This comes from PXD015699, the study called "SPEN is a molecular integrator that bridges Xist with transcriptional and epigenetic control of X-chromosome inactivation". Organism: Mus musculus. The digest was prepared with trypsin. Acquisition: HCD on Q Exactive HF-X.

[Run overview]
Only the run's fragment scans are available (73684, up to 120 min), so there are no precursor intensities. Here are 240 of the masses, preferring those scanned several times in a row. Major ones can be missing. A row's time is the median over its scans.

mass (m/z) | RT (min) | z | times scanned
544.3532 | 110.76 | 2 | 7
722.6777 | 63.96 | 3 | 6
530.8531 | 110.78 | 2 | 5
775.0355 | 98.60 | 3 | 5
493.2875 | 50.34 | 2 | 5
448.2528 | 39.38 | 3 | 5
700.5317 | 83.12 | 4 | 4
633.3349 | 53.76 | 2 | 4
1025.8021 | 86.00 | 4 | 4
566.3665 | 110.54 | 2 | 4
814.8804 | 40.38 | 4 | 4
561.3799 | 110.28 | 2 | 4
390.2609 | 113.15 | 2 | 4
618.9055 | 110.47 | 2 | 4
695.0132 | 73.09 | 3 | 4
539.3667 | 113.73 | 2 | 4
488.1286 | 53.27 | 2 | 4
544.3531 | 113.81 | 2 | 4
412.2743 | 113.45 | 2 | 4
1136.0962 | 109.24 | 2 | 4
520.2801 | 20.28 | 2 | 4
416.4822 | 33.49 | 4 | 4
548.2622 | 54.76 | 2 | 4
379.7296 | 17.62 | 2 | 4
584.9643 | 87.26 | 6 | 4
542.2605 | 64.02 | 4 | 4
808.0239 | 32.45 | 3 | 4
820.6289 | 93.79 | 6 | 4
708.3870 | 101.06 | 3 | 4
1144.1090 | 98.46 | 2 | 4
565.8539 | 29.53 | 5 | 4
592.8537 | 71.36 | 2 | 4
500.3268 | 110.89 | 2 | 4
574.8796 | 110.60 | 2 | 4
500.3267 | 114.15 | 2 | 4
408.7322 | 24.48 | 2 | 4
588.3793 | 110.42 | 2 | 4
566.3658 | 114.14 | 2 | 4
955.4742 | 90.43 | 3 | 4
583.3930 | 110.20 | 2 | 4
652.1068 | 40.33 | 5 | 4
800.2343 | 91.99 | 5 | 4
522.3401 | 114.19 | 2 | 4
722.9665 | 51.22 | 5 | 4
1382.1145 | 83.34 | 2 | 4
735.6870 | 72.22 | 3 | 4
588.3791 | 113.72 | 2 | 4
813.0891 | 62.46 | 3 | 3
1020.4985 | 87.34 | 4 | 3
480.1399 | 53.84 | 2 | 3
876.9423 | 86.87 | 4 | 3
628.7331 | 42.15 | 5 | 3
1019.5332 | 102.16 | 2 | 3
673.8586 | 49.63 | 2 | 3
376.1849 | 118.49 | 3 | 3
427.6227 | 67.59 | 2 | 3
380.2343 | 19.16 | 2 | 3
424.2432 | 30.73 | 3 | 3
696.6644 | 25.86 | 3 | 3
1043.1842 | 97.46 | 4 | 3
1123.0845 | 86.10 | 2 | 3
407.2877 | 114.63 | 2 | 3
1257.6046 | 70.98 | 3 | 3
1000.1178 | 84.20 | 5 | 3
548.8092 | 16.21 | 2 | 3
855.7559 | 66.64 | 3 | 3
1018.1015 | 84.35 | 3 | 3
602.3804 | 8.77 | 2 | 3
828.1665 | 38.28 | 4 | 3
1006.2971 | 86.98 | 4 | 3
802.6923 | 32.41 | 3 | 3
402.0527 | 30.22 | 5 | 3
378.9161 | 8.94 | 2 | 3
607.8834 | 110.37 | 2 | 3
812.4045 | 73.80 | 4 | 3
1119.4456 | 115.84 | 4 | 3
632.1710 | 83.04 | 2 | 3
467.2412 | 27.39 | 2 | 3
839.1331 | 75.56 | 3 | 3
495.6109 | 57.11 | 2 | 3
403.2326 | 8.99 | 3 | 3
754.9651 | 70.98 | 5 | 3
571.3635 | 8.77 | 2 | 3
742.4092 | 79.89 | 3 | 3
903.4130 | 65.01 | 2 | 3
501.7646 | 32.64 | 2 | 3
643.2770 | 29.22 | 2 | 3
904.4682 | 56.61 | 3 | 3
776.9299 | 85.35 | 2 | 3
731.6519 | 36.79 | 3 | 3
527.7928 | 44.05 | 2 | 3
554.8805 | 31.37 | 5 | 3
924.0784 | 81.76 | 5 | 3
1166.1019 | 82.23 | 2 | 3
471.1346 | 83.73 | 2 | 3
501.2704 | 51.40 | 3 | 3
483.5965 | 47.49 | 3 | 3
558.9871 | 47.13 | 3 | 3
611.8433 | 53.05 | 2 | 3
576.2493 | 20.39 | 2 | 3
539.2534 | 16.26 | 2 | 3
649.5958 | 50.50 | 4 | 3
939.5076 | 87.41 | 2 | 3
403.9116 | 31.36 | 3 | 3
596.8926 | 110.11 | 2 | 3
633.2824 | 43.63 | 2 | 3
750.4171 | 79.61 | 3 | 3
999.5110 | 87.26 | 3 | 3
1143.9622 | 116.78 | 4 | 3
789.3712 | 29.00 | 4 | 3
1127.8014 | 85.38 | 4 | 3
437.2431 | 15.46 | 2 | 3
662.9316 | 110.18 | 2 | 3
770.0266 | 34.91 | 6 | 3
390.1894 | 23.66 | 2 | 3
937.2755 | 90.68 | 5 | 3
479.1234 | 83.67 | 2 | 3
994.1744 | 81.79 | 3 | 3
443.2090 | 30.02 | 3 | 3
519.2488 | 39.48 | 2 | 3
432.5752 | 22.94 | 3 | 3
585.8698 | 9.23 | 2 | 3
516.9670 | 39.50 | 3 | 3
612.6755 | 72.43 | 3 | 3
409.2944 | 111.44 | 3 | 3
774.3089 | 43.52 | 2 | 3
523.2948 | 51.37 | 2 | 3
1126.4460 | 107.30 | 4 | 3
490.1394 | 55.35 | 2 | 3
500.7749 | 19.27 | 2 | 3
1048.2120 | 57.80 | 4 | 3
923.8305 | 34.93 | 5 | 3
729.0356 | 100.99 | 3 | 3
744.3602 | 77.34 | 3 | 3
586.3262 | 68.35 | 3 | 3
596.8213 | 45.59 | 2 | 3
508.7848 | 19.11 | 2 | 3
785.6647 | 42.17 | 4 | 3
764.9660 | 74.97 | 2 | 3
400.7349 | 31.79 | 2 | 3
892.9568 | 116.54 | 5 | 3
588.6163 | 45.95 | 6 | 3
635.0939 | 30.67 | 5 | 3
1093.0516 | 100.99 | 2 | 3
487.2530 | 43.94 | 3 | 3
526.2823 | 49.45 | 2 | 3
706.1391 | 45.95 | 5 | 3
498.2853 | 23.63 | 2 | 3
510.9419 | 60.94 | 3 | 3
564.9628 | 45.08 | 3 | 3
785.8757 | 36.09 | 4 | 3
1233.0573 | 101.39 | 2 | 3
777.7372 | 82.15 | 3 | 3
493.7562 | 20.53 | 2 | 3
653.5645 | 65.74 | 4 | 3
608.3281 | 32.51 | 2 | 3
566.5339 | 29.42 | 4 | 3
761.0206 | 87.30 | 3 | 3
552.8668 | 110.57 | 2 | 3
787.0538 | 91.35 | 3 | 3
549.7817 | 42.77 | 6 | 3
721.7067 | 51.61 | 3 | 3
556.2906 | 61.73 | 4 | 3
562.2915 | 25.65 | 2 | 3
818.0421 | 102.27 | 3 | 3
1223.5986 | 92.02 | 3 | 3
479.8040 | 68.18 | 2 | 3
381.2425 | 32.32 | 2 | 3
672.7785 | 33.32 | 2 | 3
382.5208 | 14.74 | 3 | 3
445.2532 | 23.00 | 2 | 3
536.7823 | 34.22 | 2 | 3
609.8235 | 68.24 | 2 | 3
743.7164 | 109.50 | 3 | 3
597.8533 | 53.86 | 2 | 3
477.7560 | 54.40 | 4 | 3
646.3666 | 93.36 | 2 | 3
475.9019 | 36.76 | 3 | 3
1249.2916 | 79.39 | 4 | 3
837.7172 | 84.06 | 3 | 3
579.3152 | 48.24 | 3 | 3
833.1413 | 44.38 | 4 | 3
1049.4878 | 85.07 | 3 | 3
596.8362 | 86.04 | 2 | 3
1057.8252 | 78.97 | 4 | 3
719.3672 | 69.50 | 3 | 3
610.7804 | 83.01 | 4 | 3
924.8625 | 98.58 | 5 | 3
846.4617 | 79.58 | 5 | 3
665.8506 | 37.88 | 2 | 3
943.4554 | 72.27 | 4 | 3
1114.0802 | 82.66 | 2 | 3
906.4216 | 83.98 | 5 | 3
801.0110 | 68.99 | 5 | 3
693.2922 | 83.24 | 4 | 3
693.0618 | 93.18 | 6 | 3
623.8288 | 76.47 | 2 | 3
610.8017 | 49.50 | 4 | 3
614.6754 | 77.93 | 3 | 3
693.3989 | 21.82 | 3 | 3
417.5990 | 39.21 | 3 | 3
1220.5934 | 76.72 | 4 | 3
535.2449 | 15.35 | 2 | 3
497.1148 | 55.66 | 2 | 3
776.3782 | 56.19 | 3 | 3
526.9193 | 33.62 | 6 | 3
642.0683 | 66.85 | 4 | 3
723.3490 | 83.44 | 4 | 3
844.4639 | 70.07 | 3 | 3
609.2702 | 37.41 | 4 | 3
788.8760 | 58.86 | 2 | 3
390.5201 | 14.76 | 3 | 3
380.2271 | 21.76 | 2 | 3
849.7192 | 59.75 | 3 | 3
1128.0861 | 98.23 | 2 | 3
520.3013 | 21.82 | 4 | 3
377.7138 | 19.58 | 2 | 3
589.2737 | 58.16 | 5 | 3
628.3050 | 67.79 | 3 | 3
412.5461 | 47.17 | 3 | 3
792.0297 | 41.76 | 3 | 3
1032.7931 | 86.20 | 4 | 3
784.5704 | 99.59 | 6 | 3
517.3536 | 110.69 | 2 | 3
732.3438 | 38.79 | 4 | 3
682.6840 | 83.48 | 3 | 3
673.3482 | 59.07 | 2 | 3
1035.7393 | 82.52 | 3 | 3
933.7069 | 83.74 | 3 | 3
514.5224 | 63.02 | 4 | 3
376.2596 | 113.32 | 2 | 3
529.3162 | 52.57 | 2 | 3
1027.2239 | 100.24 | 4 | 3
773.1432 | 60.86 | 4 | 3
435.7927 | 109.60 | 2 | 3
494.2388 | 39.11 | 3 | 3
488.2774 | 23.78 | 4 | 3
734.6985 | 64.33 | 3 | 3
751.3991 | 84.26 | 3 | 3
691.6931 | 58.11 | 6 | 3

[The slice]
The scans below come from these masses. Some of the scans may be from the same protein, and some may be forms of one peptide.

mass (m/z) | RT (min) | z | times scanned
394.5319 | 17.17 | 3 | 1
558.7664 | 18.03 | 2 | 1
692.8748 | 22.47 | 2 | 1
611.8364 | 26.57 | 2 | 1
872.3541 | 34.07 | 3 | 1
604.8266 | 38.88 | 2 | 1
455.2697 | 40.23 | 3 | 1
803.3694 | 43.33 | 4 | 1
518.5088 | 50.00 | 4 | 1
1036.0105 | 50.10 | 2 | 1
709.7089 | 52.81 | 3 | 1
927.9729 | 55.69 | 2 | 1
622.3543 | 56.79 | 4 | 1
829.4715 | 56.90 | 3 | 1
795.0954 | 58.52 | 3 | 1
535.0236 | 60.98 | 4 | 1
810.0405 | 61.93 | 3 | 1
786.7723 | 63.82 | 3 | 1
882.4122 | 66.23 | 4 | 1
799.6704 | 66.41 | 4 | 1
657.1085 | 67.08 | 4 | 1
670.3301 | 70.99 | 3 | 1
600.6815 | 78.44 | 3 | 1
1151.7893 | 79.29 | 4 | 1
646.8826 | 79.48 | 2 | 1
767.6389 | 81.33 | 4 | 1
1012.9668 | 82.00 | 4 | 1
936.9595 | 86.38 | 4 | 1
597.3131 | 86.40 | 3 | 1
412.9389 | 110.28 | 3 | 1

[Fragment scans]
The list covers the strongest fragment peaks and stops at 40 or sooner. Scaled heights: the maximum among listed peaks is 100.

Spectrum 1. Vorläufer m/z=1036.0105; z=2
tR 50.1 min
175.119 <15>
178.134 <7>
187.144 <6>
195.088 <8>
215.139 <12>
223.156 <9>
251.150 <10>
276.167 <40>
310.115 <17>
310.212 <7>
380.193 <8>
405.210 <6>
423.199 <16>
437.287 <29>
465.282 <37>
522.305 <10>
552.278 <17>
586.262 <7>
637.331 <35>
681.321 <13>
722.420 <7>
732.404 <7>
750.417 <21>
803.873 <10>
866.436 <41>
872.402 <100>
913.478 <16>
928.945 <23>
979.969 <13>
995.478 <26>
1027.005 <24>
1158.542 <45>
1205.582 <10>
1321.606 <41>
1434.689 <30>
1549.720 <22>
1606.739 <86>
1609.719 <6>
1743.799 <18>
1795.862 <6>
Fragment matches: 175.12 [y1], 276.17 [y2], 405.21 [y3], 552.28 [y4], 681.32 [y5], 866.44 [y7], 995.48 [y8], 1158.54 [y9], 1321.61 [y10], 1434.69 [y11], 1549.72 [y12], 1606.74 [y13], 803.87 [y13²⁺], 1743.80 [y14], 872.40 [y14²⁺], 928.95 [y15²⁺], 215.14 [b2], 465.28 [b4], 522.31 [b5], 637.33 [b6], 750.42 [b7], 913.48 [b8], 1205.58 [b10], 1795.86 [b15], 310.21 [b3-H2O], 732.40 [b7-H2O], 187.14 [a2], 437.29 [a4], 722.42 [a7], 1027.01 [prec-H2O²⁺], 195.09 [int. HG], 223.16 [int. IH-CO], 251.15 [int. IH], 310.12 [int. HGD], 423.20 [int. IHGD]
Peptide call: LTIHGDLYYEGKEFETR
Reliability: 0.99

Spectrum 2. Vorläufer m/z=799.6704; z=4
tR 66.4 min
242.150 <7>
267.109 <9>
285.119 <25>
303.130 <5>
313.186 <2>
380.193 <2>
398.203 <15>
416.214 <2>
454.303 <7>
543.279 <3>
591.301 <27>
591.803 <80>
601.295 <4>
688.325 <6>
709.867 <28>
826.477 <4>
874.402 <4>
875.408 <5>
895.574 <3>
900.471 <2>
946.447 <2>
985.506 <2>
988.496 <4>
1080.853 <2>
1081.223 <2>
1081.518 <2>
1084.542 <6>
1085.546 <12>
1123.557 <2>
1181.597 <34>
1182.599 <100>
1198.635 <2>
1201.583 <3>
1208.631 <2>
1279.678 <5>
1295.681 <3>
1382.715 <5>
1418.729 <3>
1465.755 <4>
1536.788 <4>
Fragment matches: 988.50 [y9], 1418.73 [y13], 709.87 [y13²⁺], 985.51 [y27³⁺], 242.15 [b3], 313.19 [b4]
Peptide call: AAVAWANQNRAPVLSIDPPVHEVEQGIDAK
Reliability: 0.60
Likely interfering peptide: NTSLPPLWSPEAER, 2+, precursor 798.90. Ions: 303.13 [b3], 416.21 [b4], 601.30 [y5], 688.33 [y6], 874.40 [y7], 1084.54 [y9], 1181.60 [y10]

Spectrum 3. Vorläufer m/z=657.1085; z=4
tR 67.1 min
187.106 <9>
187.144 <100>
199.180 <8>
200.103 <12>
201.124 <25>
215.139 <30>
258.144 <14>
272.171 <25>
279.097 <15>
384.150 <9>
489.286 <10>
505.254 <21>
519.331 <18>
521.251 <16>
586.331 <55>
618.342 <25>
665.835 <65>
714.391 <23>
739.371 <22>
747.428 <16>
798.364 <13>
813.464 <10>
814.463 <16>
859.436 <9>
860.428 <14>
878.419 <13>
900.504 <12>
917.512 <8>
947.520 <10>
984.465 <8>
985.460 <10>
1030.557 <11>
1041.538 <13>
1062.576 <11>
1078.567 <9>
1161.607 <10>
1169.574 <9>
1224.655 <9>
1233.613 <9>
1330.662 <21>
Fragment matches: 521.25 [y4], 747.43 [y6], 1030.56 [y8], 1224.66 [y10], 1062.58 [y19²⁺], 201.12 [b2]
Peptide call: ISLGMPVGPNAHKVPPPWLIAM[+15.9949]QR
Reliability: 0.85

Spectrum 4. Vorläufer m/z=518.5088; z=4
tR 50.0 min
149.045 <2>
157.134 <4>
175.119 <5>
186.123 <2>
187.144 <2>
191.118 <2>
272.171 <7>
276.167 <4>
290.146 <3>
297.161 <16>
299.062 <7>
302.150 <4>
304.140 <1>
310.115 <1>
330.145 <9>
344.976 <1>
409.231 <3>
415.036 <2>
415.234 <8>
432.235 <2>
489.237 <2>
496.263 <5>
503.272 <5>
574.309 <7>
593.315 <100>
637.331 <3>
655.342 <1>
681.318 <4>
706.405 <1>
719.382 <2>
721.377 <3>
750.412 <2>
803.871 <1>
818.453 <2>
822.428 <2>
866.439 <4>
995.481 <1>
Same neutral mass as scan 1, at another charge and at about the same time. Recurring here: that scan's b6, b7, y1, y2, y5, y7, y8 and y13²⁺.
Fragment matches: 175.12 [y1], 276.17 [y2], 681.32 [y5], 866.44 [y7], 995.48 [y8], 803.87 [y13²⁺], 637.33 [b6], 750.41 [b7], 489.24 [y8-H2O²⁺], 187.14 [a2]
Peptide call: LTIHGDLYYEGKEFETR
Reliability: 0.90

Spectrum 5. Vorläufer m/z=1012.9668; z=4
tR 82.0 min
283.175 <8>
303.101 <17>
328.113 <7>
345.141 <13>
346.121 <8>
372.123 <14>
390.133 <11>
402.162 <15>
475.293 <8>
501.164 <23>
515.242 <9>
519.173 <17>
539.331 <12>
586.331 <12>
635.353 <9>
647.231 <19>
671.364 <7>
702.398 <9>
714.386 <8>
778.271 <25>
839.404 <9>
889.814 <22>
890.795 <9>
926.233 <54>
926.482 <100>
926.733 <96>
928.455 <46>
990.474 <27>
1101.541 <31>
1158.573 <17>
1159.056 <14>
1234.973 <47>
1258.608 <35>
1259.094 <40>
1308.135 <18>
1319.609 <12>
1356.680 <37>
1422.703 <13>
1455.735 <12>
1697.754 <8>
Fragment matches: 1101.54 [y19²⁺], 1158.57 [y20²⁺], 1258.61 [y22²⁺], 839.40 [y22³⁺], 1308.14 [y23²⁺], 1422.70 [y25²⁺], 303.10 [b2], 390.13 [b3], 519.17 [b4], 647.23 [b5], 778.27 [b6], 372.12 [b3-H2O], 501.16 [b4-H2O], 345.14 [int. SEQ]
Peptide call: [+42.0106]-MESEQMLEGQTQVAENPHSEYGLTDSVERIVENEK
Reliability: 0.90

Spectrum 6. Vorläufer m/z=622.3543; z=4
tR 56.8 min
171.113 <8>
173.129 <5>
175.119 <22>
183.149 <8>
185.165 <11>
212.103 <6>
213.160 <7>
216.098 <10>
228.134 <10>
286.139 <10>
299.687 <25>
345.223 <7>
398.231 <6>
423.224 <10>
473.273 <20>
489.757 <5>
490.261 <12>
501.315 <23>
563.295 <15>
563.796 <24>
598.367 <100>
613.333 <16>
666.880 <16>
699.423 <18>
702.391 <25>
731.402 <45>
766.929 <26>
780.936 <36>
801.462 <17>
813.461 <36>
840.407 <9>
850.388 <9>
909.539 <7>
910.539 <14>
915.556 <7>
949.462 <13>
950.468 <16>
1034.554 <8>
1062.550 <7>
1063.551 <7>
Fragment matches: 175.12 [y1], 345.22 [y3], 501.32 [y5], 598.37 [y6], 299.69 [y6²⁺], 699.42 [y7], 813.46 [y8], 910.54 [b8], 666.88 [b12²⁺], 731.40 [b13²⁺], 780.94 [b14²⁺], 398.23 [y8-H2O²⁺], 171.11 [int. VA], 185.17 [int. VI-CO], 212.10 [int. PN], 213.16 [int. VI], 216.10 [int. NT], 228.13 [int. IN], 423.22 [int. PPID]
Peptide call: KLLSKEPNPPIDEVINTPGVVAR
Reliability: 0.90

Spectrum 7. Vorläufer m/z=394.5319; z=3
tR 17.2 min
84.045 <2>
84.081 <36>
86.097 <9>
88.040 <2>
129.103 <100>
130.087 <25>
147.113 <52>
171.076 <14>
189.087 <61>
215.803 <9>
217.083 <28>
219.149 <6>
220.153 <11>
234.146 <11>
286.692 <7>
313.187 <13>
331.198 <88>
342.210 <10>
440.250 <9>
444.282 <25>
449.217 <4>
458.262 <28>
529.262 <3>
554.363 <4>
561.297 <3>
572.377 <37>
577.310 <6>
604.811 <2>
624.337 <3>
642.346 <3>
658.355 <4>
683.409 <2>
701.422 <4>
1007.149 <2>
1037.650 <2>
Fragment matches: none made
Peptide call: no confident match
Part of the spectrum fits: SEKIPSK, 2+, precursor 394.73. Ions: 147.11 [y1], 217.08 [b2], 234.15 [y2], 331.20 [y3], 444.28 [y4], 458.26 [b4], 572.38 [y5], 642.35 [b6], 701.42 [y6]

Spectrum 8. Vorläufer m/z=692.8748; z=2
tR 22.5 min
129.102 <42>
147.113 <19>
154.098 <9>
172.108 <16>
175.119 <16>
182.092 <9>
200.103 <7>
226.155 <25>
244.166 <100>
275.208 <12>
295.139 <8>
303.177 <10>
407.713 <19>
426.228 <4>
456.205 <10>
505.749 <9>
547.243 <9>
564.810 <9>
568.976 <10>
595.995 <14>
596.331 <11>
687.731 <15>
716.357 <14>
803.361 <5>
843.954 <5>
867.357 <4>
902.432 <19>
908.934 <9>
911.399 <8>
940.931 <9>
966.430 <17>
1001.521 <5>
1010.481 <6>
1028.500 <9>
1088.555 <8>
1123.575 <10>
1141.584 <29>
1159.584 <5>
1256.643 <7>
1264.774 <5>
Fragment matches: 147.11 [y1], 244.17 [y2], 1001.52 [y10], 1088.56 [y11], 1159.58 [y12], 1256.64 [y13], 226.16 [b2], 716.36 [b8], 1028.50 [b11], 1141.58 [b12], 129.10 [y1-H2O], 1010.48 [b11-H2O], 505.75 [b11-H2O²⁺], 1123.58 [b12-H2O]
Peptide call: KPASSSSAPQSIPK
Reliability: 0.99

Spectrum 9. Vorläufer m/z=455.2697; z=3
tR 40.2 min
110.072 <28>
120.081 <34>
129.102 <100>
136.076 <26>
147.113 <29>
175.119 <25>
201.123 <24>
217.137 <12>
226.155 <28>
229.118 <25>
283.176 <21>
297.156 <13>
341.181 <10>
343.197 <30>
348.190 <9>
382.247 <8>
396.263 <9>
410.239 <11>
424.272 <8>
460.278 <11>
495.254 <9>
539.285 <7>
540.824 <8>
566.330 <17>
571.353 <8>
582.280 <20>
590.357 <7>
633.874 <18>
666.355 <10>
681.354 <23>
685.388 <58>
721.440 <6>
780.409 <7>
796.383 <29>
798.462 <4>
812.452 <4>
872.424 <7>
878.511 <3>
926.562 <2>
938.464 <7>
Fragment matches: 147.11 [y1], 460.28 [y4], 685.39 [y6], 343.20 [y6²⁺], 798.46 [y7], 926.56 [y8], 540.82 [y10²⁺], 590.36 [y11²⁺], 633.87 [y12²⁺], 341.18 [b4], 566.33 [b6], 129.10 [y1-H2O], 283.18 [int. GPK], 297.16 [int. PQA], 382.25 [int. VGPK], 396.26 [int. GPKI], 410.24 [int. IPQA], 539.29 [int. PQALE]
Peptide call: PSVGPKIPQALEK
Reliability: 0.99

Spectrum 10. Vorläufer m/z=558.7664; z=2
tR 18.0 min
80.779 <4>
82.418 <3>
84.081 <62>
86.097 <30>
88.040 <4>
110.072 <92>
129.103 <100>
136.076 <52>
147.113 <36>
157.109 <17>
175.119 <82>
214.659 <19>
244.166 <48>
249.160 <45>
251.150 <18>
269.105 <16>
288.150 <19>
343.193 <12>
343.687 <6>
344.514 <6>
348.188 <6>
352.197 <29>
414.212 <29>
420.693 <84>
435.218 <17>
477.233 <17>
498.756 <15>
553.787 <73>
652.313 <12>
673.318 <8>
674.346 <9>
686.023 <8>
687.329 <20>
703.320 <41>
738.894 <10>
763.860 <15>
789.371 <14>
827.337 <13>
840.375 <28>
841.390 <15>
Fragment matches: 147.11 [y1], 348.19 [y4], 435.22 [y5], 703.32 [y7], 840.38 [y8], 420.69 [y8²⁺], 477.23 [y9²⁺], 414.21 [b3], 129.10 [y1-H2O], 249.16 [a2], 251.15 [int. LH], 269.11 [int. HM], 84.08 [Imm-K-NH3], 86.10 [Imm-L/I], 110.07 [Imm-H], 136.08 [Imm-Y]
Peptide call: YLHMHSGGSK
Reliability: 0.99

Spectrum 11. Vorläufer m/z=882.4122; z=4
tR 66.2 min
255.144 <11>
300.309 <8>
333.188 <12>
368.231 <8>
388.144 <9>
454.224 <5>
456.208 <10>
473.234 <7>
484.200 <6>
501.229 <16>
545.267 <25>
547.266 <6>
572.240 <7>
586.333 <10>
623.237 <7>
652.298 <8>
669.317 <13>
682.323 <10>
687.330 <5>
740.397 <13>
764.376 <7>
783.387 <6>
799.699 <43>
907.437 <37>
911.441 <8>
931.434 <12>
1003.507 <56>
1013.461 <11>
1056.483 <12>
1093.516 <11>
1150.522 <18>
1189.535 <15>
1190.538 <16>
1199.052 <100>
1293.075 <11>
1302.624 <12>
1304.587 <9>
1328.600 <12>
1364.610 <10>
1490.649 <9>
Fragment matches: 333.19 [y3], 545.27 [y5], 682.32 [y6], 907.44 [y8], 454.22 [y8²⁺], 1093.52 [y9], 547.27 [y9²⁺], 931.43 [y16²⁺], 1056.48 [y18²⁺], 1150.52 [y20²⁺], 1199.05 [y21²⁺], 799.70 [y21³⁺], 1293.08 [y23²⁺], 1328.60 [y24²⁺], 388.14 [b4], 501.23 [b5], 687.33 [b7], 1190.54 [y21-NH3²⁺], 484.20 [b5-NH3], 669.32 [b7-H2O], 783.39 [b8-NH3], 473.23 [a5]
Peptide call: ASDNLSVLAAGMPSTSYSLSSHQEWPQHPDSAR
Reliability: 0.90
Likely interfering peptide: GRADGDWDDQEVLDYFSDKESAK, 3+, precursor 882.72. Ions: 572.24 [b6], 764.38 [y7], 911.44 [y8], 1189.54 [y10], 1302.62 [y11]

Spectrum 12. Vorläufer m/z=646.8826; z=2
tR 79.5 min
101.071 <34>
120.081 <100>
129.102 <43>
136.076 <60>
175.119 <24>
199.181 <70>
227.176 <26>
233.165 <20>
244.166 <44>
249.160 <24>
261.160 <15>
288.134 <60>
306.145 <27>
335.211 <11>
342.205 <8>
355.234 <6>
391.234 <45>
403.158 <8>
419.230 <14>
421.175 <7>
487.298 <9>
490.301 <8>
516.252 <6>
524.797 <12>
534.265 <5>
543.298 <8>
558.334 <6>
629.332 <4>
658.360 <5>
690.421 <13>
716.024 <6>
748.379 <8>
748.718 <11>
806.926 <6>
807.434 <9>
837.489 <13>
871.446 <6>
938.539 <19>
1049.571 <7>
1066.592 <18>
Fragment matches: 244.17 [y2], 391.23 [y3], 490.30 [y4], 690.42 [y6], 837.49 [y7], 938.54 [y8], 1066.59 [y9], 227.18 [b2], 355.23 [b3], 129.10 [y1-H2O], 1049.57 [y9-NH3], 524.80 [y9-H2O²⁺], 199.18 [a2], 101.07 [Imm-Q], 120.08 [Imm-F]
Peptide call: ILQTFSLVFPK
Reliability: 0.99

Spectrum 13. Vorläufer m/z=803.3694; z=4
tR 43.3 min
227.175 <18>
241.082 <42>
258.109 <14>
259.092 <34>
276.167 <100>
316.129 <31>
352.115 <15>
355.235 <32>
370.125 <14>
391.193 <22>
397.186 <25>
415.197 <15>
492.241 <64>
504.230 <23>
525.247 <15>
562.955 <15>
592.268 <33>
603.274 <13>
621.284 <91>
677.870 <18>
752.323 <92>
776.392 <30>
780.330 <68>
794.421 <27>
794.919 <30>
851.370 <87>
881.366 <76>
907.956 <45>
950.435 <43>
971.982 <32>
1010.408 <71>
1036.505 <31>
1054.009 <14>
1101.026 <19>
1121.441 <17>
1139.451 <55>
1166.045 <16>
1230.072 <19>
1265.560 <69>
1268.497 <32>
Fragment matches: 276.17 [y2], 391.19 [y3], 492.24 [y4], 621.28 [y5], 752.32 [y6], 881.37 [y7], 1010.41 [y8], 1139.45 [y9], 1268.50 [y10], 227.18 [b2], 355.24 [b3], 677.87 [b11²⁺], 562.96 [b14³⁺], 907.96 [b15²⁺], 971.98 [b16²⁺], 1036.51 [b17²⁺], 1101.03 [b18²⁺], 1230.07 [b20²⁺], 603.27 [y5-H2O], 1121.44 [y9-H2O], 241.08 [int. EE-H2O], 258.11 [int. QE], 259.09 [int. EE]
Peptide call: ILQLKESRQEEMNSQQEEEEMETDTR
Reliability: 0.99

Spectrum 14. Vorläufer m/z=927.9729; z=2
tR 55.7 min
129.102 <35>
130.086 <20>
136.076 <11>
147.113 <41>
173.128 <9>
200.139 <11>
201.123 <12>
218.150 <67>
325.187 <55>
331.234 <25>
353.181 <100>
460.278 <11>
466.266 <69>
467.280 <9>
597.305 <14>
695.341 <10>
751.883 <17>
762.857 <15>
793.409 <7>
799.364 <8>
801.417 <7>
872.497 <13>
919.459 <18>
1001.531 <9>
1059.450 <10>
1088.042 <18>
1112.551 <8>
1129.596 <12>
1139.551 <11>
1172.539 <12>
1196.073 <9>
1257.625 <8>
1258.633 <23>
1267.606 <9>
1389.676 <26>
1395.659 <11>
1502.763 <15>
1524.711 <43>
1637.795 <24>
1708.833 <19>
Fragment matches: 147.11 [y1], 218.15 [y2], 331.23 [y3], 460.28 [y4], 872.50 [y7], 1001.53 [y8], 1129.60 [y9], 1258.63 [y10], 1389.68 [y11], 695.34 [y11²⁺], 1502.76 [y12], 751.88 [y12²⁺], 801.42 [y13²⁺], 353.18 [b4], 466.27 [b5], 597.31 [b6], 1139.55 [b10], 1267.61 [b11], 1395.66 [b12], 1524.71 [b13], 762.86 [b13²⁺], 1637.80 [b14], 1708.83 [b15], 129.10 [y1-H2O], 130.09 [y1-NH3], 200.14 [y2-H2O], 201.12 [y2-NH3], 325.19 [a4], 919.46 [prec-NH3²⁺]
Peptide call: [-17.0265]-QAAVLMEQERQQEIAK
Reliability: 0.99

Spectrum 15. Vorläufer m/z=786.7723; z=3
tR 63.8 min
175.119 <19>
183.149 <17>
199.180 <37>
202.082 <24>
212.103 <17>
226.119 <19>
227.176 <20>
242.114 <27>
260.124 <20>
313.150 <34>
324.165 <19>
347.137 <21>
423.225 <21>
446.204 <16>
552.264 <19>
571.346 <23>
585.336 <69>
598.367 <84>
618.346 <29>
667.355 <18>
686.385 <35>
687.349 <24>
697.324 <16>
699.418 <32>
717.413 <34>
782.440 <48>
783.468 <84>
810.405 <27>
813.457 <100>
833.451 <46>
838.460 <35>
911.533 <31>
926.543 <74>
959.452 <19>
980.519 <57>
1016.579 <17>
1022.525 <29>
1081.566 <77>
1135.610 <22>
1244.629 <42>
Relative to scan 6, the neutral mass is about 128.09 Da lighter. Shared peaks include that scan's y1, y6, y7 and y8. Moved by the same mass, divided by the ion's charge: scan 6's b8 to 782.44 (b7 here), b13²⁺ to 667.36 (b12²⁺ here).
Fragment matches: 175.12 [y1], 598.37 [y6], 699.42 [y7], 813.46 [y8], 926.54 [y9], 227.18 [b2], 571.35 [b5], 782.44 [b7], 667.36 [b12²⁺], 199.18 [a2], 313.15 [int. NTP], 423.23 [int. PPID], 552.26 [int. PPIDE]
Peptide call: LLSKEPNPPIDEVINTPGVVAR
Reliability: 0.90

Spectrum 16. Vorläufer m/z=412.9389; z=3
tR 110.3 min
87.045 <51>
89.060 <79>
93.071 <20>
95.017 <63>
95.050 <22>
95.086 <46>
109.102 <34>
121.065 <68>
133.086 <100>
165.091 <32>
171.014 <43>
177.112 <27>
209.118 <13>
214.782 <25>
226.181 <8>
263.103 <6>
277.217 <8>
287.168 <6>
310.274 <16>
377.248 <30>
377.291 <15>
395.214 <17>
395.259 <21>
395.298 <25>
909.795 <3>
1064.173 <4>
Fragment matches: none made
Peptide call: none found

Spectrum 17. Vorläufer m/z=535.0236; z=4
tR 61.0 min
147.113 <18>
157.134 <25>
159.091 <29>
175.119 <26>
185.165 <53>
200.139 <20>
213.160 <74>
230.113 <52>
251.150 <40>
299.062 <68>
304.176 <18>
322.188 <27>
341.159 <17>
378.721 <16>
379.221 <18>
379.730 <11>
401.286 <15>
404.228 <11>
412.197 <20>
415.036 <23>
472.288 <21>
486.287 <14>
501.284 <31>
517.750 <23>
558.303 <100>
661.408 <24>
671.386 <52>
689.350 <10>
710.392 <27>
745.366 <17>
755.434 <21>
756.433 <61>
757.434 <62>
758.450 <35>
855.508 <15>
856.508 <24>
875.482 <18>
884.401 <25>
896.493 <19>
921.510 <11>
Fragment matches: 147.11 [y1], 404.23 [y3], 501.28 [y4], 251.15 [y4²⁺], 558.30 [y5], 671.39 [y6], 875.48 [y8], 517.75 [b9²⁺], 200.14 [y2-H2O], 745.37 [b6-NH3], 341.16 [int. GPW], 412.20 [int. GPWA], 159.09 [Imm-W]
Peptide call: KFKENDASNIDGFLGPWAK
Reliability: 0.90

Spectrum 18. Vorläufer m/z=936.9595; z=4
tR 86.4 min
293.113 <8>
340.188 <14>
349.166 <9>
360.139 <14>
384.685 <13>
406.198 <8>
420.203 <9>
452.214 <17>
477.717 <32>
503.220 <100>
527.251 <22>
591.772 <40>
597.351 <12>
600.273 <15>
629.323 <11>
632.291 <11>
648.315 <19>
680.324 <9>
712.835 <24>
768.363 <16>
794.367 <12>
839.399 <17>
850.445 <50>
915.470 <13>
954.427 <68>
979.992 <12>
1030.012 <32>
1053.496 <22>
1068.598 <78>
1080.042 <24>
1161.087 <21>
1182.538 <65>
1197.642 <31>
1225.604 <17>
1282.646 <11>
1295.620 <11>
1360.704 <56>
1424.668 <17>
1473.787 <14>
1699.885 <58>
Fragment matches: 597.35 [y4], 1068.60 [y8], 1197.64 [y9], 1360.70 [y10], 1473.79 [y11], 1699.89 [y13], 850.45 [y13²⁺], 1030.01 [y16²⁺], 1161.09 [y18²⁺], 1225.60 [y19²⁺], 503.22 [b5], 600.27 [b6], 349.17 [b7²⁺], 768.36 [b8], 384.69 [b8²⁺], 839.40 [b9], 420.20 [b9²⁺], 954.43 [b10], 477.72 [b10²⁺], 1053.50 [b11], 527.25 [b11²⁺], 1182.54 [b12], 591.77 [b12²⁺], 1295.62 [b13], 648.32 [b13²⁺], 1424.67 [b14], 712.84 [b14²⁺], 794.37 [b15²⁺], 293.11 [int. EY], 340.19 [int. PEI], 360.14 [int. TEE], 406.20 [int. IEY], 452.21 [int. PPAAD], 632.29 [int. PEIYE]
Peptide call: SRGSDPPAADVEIEYVTEEPEIYEPNFIFFKR
Reliability: 0.99

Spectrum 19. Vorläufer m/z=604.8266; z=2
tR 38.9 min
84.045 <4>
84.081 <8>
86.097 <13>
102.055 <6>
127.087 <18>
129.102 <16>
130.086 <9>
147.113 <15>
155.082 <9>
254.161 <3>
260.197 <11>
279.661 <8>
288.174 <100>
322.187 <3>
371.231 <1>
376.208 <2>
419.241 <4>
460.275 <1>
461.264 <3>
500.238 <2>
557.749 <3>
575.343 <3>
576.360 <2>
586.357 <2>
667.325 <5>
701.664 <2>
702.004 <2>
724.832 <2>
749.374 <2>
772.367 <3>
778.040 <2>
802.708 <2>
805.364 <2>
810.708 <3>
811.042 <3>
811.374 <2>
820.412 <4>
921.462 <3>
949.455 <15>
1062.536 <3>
Fragment matches: 147.11 [y1], 260.20 [y2], 460.28 [y4], 749.37 [b6], 820.41 [b7], 949.46 [b8], 1062.54 [b9], 129.10 [y1-H2O], 130.09 [y1-NH3], 371.23 [y3-H2O], 322.19 [y6-NH3²⁺], 921.46 [a8], 84.05 [Imm-E-H2O], 84.08 [Imm-K-NH3], 86.10 [Imm-L/I], 102.06 [Imm-E]
Peptide call: MNRFTVAELK
Reliability: 0.90

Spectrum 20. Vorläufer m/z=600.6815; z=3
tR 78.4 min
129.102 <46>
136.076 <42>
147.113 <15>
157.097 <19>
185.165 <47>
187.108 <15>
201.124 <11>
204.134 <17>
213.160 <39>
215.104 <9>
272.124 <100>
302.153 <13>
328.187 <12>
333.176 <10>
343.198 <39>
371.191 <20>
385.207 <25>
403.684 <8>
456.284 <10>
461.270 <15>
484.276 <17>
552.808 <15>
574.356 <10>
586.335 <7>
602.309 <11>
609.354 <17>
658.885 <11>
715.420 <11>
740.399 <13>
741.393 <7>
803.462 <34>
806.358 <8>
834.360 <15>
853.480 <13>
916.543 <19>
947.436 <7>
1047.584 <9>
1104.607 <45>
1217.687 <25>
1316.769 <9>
Fragment matches: 147.11 [y1], 204.13 [y2], 333.18 [y3], 461.27 [y4], 574.36 [y5], 803.46 [y7], 916.54 [y8], 1047.58 [y9], 1104.61 [y10], 552.81 [y10²⁺], 1217.69 [y11], 609.35 [y11²⁺], 1316.77 [y12], 658.89 [y12²⁺], 715.42 [y13²⁺], 157.10 [b2], 272.12 [b3], 371.19 [b4], 484.28 [b5], 187.11 [y2-NH3], 343.20 [y6-NH3²⁺], 129.10 [a2], 456.28 [a5], 185.17 [int. VI-CO], 213.16 [int. VI], 215.10 [int. DV], 302.15 [int. LGM], 328.19 [int. DVI], 385.21 [int. GDVI]
Peptide call: VGDVIVLGMITQLKEGK
Reliability: 0.99
Likely interfering peptide: MGRPDNYIIGFELFK, 3+, precursor 600.64. Ions: 740.40 [y6], 834.36 [b7], 853.48 [y7], 947.44 [b8]

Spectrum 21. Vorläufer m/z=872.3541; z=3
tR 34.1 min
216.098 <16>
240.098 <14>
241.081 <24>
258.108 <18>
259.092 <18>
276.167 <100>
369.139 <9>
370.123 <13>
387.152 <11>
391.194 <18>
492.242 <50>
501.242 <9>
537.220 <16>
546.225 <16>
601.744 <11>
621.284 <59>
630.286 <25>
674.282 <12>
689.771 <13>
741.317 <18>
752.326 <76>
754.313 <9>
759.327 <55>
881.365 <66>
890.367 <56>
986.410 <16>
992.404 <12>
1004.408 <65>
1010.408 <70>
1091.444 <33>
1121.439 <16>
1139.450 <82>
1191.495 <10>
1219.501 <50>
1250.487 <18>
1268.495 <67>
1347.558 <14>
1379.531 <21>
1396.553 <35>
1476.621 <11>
Compared with scan 13, this peptide measures about 595.41 Da lighter. Shared peaks include scan 13's y3, y4, y5, y6, y7, y8, y9 and y10. Shifted by that mass, divided by the ion's charge: that scan's b16²⁺ to 674.28 (b11²⁺ here).
Fragment matches: 276.17 [y2], 391.19 [y3], 492.24 [y4], 621.28 [y5], 752.33 [y6], 881.37 [y7], 1010.41 [y8], 1139.45 [y9], 1268.50 [y10], 1396.55 [y11], 501.24 [b4], 630.29 [b5], 759.33 [b6], 890.37 [b7], 1004.41 [b8], 1091.44 [b9], 546.23 [b9²⁺], 1219.50 [b10], 1347.56 [b11], 674.28 [b11²⁺], 992.40 [y8-H2O], 1121.44 [y9-H2O], 1250.49 [y10-H2O], 1379.53 [y11-NH3], 689.77 [y11-H2O²⁺], 741.32 [b6-H2O], 537.22 [b9-H2O²⁺], 601.74 [b10-NH3²⁺], 216.10 [int. SQ], 240.10 [int. QE-H2O], 241.08 [int. EE-H2O], 258.11 [int. QE], 259.09 [int. EE], 369.14 [int. QEE-H2O], 387.15 [int. QEE]
Peptide call: ESRQEEMNSQQEEEEMETDTR
Reliability: 0.99

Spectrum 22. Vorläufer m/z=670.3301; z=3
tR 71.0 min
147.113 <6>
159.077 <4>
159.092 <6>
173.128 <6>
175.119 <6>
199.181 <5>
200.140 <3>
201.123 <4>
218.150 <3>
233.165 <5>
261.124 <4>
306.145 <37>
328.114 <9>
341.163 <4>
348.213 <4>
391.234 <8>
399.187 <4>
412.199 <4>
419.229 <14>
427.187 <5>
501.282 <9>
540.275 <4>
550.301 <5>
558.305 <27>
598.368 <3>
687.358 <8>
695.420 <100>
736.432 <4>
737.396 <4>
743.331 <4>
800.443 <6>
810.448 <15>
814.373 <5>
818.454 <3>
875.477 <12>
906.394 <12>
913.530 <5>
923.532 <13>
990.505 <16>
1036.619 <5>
Compared with scan 17, the neutral mass is about 128.10 Da lighter. Shared peaks include scan 17's y1, y4, y5 and y8.
Fragment matches: 147.11 [y1], 218.15 [y2], 501.28 [y4], 558.31 [y5], 818.45 [y7], 875.48 [y8], 990.51 [y9], 906.39 [b8], 200.14 [y2-H2O], 201.12 [y2-NH3], 341.16 [int. GPW], 412.20 [int. GPWA], 159.09 [Imm-W]
Peptide call: FKENDASNIDGFLGPWAK
Reliability: 0.90

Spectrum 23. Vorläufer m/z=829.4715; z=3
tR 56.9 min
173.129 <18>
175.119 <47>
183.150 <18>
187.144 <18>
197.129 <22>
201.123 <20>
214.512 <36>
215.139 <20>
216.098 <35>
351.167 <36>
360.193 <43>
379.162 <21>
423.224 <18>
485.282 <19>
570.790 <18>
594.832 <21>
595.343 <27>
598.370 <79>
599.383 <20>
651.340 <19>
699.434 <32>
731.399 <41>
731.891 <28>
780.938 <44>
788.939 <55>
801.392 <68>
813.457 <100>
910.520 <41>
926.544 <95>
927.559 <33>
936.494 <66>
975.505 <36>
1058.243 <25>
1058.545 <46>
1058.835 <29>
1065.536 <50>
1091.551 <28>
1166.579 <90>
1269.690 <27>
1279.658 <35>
The same neutral mass as scan 6, at another charge and at about the same time. The peaks in common include scan 6's b8, b13²⁺, b14²⁺, y1, y6 and y8.
Fragment matches: 175.12 [y1], 598.37 [y6], 813.46 [y8], 926.54 [y9], 1269.69 [y12], 788.94 [y15²⁺], 699.43 [b6], 910.52 [b8], 731.40 [b13²⁺], 780.94 [b14²⁺], 731.89 [y14-NH3²⁺], 936.49 [b17-NH3²⁺], 173.13 [int. LS-CO], 201.12 [int. LS], 216.10 [int. NT], 423.22 [int. PPID], 651.34 [int. PPIDEV]
Peptide call: KLLSKEPNPPIDEVINTPGVVAR
Reliability: 0.90

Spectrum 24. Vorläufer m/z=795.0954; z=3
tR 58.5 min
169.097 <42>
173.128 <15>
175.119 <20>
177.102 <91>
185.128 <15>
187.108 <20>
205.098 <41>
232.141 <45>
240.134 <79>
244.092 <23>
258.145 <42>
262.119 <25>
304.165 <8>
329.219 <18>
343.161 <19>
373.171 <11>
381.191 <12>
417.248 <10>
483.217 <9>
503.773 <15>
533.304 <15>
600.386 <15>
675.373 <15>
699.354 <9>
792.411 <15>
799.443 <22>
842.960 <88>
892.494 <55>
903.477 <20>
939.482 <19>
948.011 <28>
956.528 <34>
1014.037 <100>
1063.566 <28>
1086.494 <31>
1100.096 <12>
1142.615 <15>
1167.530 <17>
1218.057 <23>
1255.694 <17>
Fragment matches: 417.25 [y4], 1255.69 [y11], 799.44 [y14²⁺], 842.96 [y15²⁺], 892.49 [y16²⁺], 956.53 [y17²⁺], 1014.04 [y18²⁺], 1063.57 [y19²⁺], 1142.62 [y21²⁺], 187.11 [b2], 258.15 [b3], 948.01 [y17-NH3²⁺], 169.10 [b2-H2O], 240.13 [b3-H2O], 244.09 [int. DQ], 343.16 [int. VDQ], 373.17 [int. SAVD]
Peptide call: VSAVDQVSQTISLTRPFHNGVK
Reliability: 0.90

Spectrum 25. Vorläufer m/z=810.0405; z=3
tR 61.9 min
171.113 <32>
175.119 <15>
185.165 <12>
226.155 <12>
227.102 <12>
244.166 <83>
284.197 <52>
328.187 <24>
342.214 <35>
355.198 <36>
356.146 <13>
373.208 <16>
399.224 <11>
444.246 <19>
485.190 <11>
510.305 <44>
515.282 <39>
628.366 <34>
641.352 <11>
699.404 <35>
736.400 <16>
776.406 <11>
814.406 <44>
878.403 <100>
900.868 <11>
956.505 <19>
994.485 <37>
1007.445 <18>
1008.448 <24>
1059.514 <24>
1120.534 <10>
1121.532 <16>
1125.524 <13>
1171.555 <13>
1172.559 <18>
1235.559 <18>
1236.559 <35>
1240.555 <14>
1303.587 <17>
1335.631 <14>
Fragment matches: 244.17 [y2], 373.21 [y3], 444.25 [y4], 515.28 [y5], 628.37 [y6], 699.40 [y7], 956.51 [y9], 1059.51 [y10], 1303.59 [y12], 342.21 [b4], 510.31 [b6], 736.40 [b8], 994.49 [b10], 1125.52 [b11], 1240.56 [b12], 900.87 [b17²⁺], 226.16 [y2-H2O], 355.20 [y3-H2O], 227.10 [int. PE], 356.15 [int. PEE], 485.19 [int. PEEE]
Peptide call: KAAAPAPEEEMDECEQALAAEPK
Reliability: 0.99
Likely interfering peptide: AVLVDLEPGTM[+15.9949]DSVR, 2+, precursor 809.41. Ions: 171.11 [b2], 175.12 [y1], 284.20 [b3], 878.40 [y8], 1007.45 [y9], 1120.53 [y10], 1235.56 [y11]

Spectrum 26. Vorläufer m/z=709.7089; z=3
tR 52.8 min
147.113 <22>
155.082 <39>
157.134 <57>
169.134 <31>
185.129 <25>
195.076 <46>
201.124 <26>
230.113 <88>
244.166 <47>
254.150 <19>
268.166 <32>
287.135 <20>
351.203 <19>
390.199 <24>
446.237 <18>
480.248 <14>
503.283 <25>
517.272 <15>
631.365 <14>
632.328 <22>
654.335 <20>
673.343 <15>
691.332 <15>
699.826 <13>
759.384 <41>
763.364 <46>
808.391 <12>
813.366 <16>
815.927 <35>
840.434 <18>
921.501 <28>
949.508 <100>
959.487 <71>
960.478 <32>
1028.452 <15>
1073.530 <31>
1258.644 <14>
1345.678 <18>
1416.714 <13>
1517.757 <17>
Fragment matches: 147.11 [y1], 390.20 [y3], 503.28 [y4], 632.33 [y5], 763.36 [y6], 959.49 [y8], 480.25 [y8²⁺], 1073.53 [y9], 1258.64 [y11], 1345.68 [y12], 673.34 [y12²⁺], 1416.71 [y13], 1517.76 [y14], 759.38 [y14²⁺], 815.93 [y15²⁺], 949.51 [y18²⁺], 230.11 [b2], 287.14 [b3], 155.08 [int. GP], 268.17 [int. GPI]
Peptide call: TQGPILTASGKNPVMELNEK
Reliability: 0.99

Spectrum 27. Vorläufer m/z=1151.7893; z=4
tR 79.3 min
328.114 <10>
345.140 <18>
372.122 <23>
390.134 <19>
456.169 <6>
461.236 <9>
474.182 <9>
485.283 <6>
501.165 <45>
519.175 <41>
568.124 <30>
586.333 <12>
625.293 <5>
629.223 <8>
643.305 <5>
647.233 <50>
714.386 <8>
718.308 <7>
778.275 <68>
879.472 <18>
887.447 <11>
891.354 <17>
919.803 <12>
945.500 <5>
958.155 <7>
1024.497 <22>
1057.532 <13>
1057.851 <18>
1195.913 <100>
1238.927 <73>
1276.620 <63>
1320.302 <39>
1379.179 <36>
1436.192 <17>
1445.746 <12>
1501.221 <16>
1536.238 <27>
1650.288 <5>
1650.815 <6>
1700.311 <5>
Compared with scan 5, the neutral mass is about 555.29 Da heavier. Shared peaks include scan 5's b3, b4, b5 and b6. Moved by the same mass, divided by the ion's charge: scan 5's y19²⁺ to 1379.18 (y24²⁺ here), y20²⁺ to 1436.19 (y25²⁺ here), y22²⁺ to 1536.24 (y27²⁺ here), y22³⁺ to 1024.50 (y27³⁺ here), y25²⁺ to 1700.31 (y30²⁺ here).
Fragment matches: 461.24 [y4], 945.50 [y8], 879.47 [y15²⁺], 887.45 [y23³⁺], 1379.18 [y24²⁺], 919.80 [y24³⁺], 1436.19 [y25²⁺], 1536.24 [y27²⁺], 1024.50 [y27³⁺], 1057.53 [y28³⁺], 1700.31 [y30²⁺], 390.13 [b3], 519.18 [b4], 647.23 [b5], 778.28 [b6], 891.35 [b7], 372.12 [b3-H2O], 501.17 [b4-H2O], 629.22 [b5-H2O], 345.14 [int. SEQ], 474.18 [int. ESEQ]
Peptide call: [+42.0106]-MESEQMLEGQTQVAENPHSEYGLTDSVERIVENEKINAEK
Reliability: 0.90

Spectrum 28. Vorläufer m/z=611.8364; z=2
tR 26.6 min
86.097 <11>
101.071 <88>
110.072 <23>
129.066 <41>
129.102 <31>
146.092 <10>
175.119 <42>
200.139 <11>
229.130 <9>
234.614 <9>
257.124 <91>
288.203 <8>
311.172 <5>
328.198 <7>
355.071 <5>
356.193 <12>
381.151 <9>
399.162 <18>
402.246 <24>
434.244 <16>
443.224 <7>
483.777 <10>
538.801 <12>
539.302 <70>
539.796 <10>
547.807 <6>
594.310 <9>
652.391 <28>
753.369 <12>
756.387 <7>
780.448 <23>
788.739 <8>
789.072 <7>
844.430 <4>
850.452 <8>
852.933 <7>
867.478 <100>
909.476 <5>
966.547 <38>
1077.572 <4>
Fragment matches: 175.12 [y1], 288.20 [y2], 402.25 [y3], 539.30 [y4], 652.39 [y5], 780.45 [y6], 867.48 [y7], 434.24 [y7²⁺], 966.55 [y8], 483.78 [y8²⁺], 547.81 [y9²⁺], 129.07 [b2], 257.12 [b3], 356.19 [b4], 443.22 [b5], 850.45 [y7-NH3], 1077.57 [y9-NH3], 538.80 [y9-H2O²⁺], 101.07 [a2], 229.13 [a3], 328.20 [a4], 86.10 [Imm-L/I], 110.07 [Imm-H]
Peptide call: GAQVSQIHNIR
Reliability: 0.99

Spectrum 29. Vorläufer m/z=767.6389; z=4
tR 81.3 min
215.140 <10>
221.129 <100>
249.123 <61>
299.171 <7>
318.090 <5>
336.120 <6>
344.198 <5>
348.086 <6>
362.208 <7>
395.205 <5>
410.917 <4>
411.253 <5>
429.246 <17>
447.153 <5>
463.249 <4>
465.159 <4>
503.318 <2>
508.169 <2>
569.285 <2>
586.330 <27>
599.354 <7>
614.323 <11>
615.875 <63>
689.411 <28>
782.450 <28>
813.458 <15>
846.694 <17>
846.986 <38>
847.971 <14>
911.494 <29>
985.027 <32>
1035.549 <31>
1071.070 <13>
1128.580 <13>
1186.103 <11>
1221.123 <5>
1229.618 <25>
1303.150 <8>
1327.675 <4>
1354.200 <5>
Fragment matches: 503.32 [y9²⁺], 615.88 [y11²⁺], 410.92 [y11³⁺], 689.41 [y12²⁺], 782.45 [y13²⁺], 911.49 [y15²⁺], 985.03 [y16²⁺], 1035.55 [y17²⁺], 1071.07 [y18²⁺], 1128.58 [y19²⁺], 1186.10 [y20²⁺], 1229.62 [y21²⁺], 1303.15 [y22²⁺], 249.12 [b2], 362.21 [b3], 344.20 [b3-H2O], 221.13 [a2], 215.14 [int. IT], 465.16 [int. FSDD], 411.25 [y11³⁺ iso1]
Peptide call: TFITFSDDATFEEWFPQGRPPKVPVR
Reliability: 0.99

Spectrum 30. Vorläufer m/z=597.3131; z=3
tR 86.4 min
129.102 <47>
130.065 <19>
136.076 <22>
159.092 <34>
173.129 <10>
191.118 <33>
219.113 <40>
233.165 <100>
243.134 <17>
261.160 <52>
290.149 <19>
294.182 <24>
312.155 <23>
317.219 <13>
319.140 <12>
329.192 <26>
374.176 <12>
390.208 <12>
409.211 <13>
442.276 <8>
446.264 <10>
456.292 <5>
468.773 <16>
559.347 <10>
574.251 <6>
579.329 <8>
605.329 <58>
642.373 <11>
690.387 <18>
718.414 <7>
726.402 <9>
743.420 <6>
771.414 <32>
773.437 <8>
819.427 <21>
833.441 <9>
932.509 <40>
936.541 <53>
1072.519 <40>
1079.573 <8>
Fragment matches: 294.18 [y2], 409.21 [y3], 605.33 [y5], 718.41 [y6], 833.44 [y7], 456.29 [b4], 642.37 [b5], 771.41 [b6], 1072.52 [b8], 129.10 [y1-H2O], 173.13 [a2], 743.42 [a6], 312.16 [int. PVD], 159.09 [Imm-W]
Peptide call: SLRVWEWDIPVDFK
Reliability: 0.99
Likely interfering peptide: LFLEMLEAKV, 2+, precursor 596.84. Ions: 261.16 [b2], 317.22 [y3], 446.26 [y4], 559.35 [y5], 690.39 [y6], 819.43 [y7], 932.51 [y8]

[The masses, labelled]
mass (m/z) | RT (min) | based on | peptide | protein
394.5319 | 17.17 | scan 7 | unassigned | -
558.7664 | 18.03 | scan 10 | YLHMHSGGSK | Ccnt2
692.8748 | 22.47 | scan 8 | KPASSSSAPQSIPK | Edc3
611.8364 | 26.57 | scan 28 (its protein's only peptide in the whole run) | GAQVSQIHNIR | Gatad2a (rests on one peptide)
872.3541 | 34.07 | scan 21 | ESRQEEMNSQQEEEEMETDTR | Sf3b2
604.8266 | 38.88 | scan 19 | MNRFTVAELK | Sf3b2
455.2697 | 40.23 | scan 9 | PSVGPKIPQALEK | Sf3b2
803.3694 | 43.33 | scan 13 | ILQLKESRQEEMNSQQEEEEMETDTR | Sf3b2
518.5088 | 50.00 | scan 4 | LTIHGDLYYEGKEFETR | Sf3b2
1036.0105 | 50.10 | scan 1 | LTIHGDLYYEGKEFETR | Sf3b2
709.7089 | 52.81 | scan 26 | TQGPILTASGKNPVMELNEK | Strbp
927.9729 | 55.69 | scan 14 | [-17.0265]-QAAVLMEQERQQEIAK | Sf3b2
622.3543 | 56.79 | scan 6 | KLLSKEPNPPIDEVINTPGVVAR | Kpna1
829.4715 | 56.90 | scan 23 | KLLSKEPNPPIDEVINTPGVVAR | Kpna1
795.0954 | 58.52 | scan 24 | VSAVDQVSQTISLTRPFHNGVK | Edc3
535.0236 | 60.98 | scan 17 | KFKENDASNIDGFLGPWAK | Cdc40
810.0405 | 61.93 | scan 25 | KAAAPAPEEEMDECEQALAAEPK | Eef1g
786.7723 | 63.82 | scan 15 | LLSKEPNPPIDEVINTPGVVAR | Kpna1
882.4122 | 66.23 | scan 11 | ASDNLSVLAAGMPSTSYSLSSHQEWPQHPDSAR | Ccnt2
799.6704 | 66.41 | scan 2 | AAVAWANQNRAPVLSIDPPVHEVEQGIDAK (uncertain) | Edc3, if the peptide is right
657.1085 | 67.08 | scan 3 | ISLGMPVGPNAHKVPPPWLIAM[+15.9949]QR | Sf3b2
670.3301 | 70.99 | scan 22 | FKENDASNIDGFLGPWAK | Cdc40
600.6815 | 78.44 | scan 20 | VGDVIVLGMITQLKEGK | Pole2
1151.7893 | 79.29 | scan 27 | [+42.0106]-MESEQMLEGQTQVAENPHSEYGLTDSVERIVENEKINAEK | Dpy30
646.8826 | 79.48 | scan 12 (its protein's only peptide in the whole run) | ILQTFSLVFPK | Tasor2 (rests on one peptide)
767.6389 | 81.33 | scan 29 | TFITFSDDATFEEWFPQGRPPKVPVR | Vps72
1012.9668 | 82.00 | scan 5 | [+42.0106]-MESEQMLEGQTQVAENPHSEYGLTDSVERIVENEK | Dpy30
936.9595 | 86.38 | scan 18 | SRGSDPPAADVEIEYVTEEPEIYEPNFIFFKR | Sf3b2
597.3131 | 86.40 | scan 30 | SLRVWEWDIPVDFK | Cdc40
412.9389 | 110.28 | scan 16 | unassigned | -

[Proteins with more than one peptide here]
- Scans 1, 3, 4, 9, 13, 14, 18, 19 and 21: 8 peptides of Splicing factor 3B subunit 2 (Sf3b2, Q3UJB0). These scans cover residues 166-181, 246-284, 340-371, 440-449, 567-583 and 598-621 of its 878 residues.
- Scans 5 and 27: 2 peptides of Protein dpy-30 homolog (Dpy30, Q99LT0). These scans cover residues 1-40 of its 99 residues.
- Scans 6, 15 and 23: 2 peptides of Importin subunit alpha-5 (Kpna1, Q60960). These scans cover residues 108-130 of its 538 residues.
- Scans 8 and 24: 2 peptides of Enhancer of mRNA-decapping protein 3 (Edc3, Q8K2D3). These scans cover residues 25-46 and 106-119 of its 508 residues. Scan 2 may belong here too.
- Scans 10 and 11: 2 peptides of Cyclin-T2 (Ccnt2, Q7TQK0). These scans cover residues 325-357 and 574-583 of its 723 residues.
- Scans 17, 22 and 30: 3 peptides of Pre-mRNA-processing factor 17 (Cdc40, Q9DC48). These scans cover residues 180-198 and 441-454 of its 579 residues.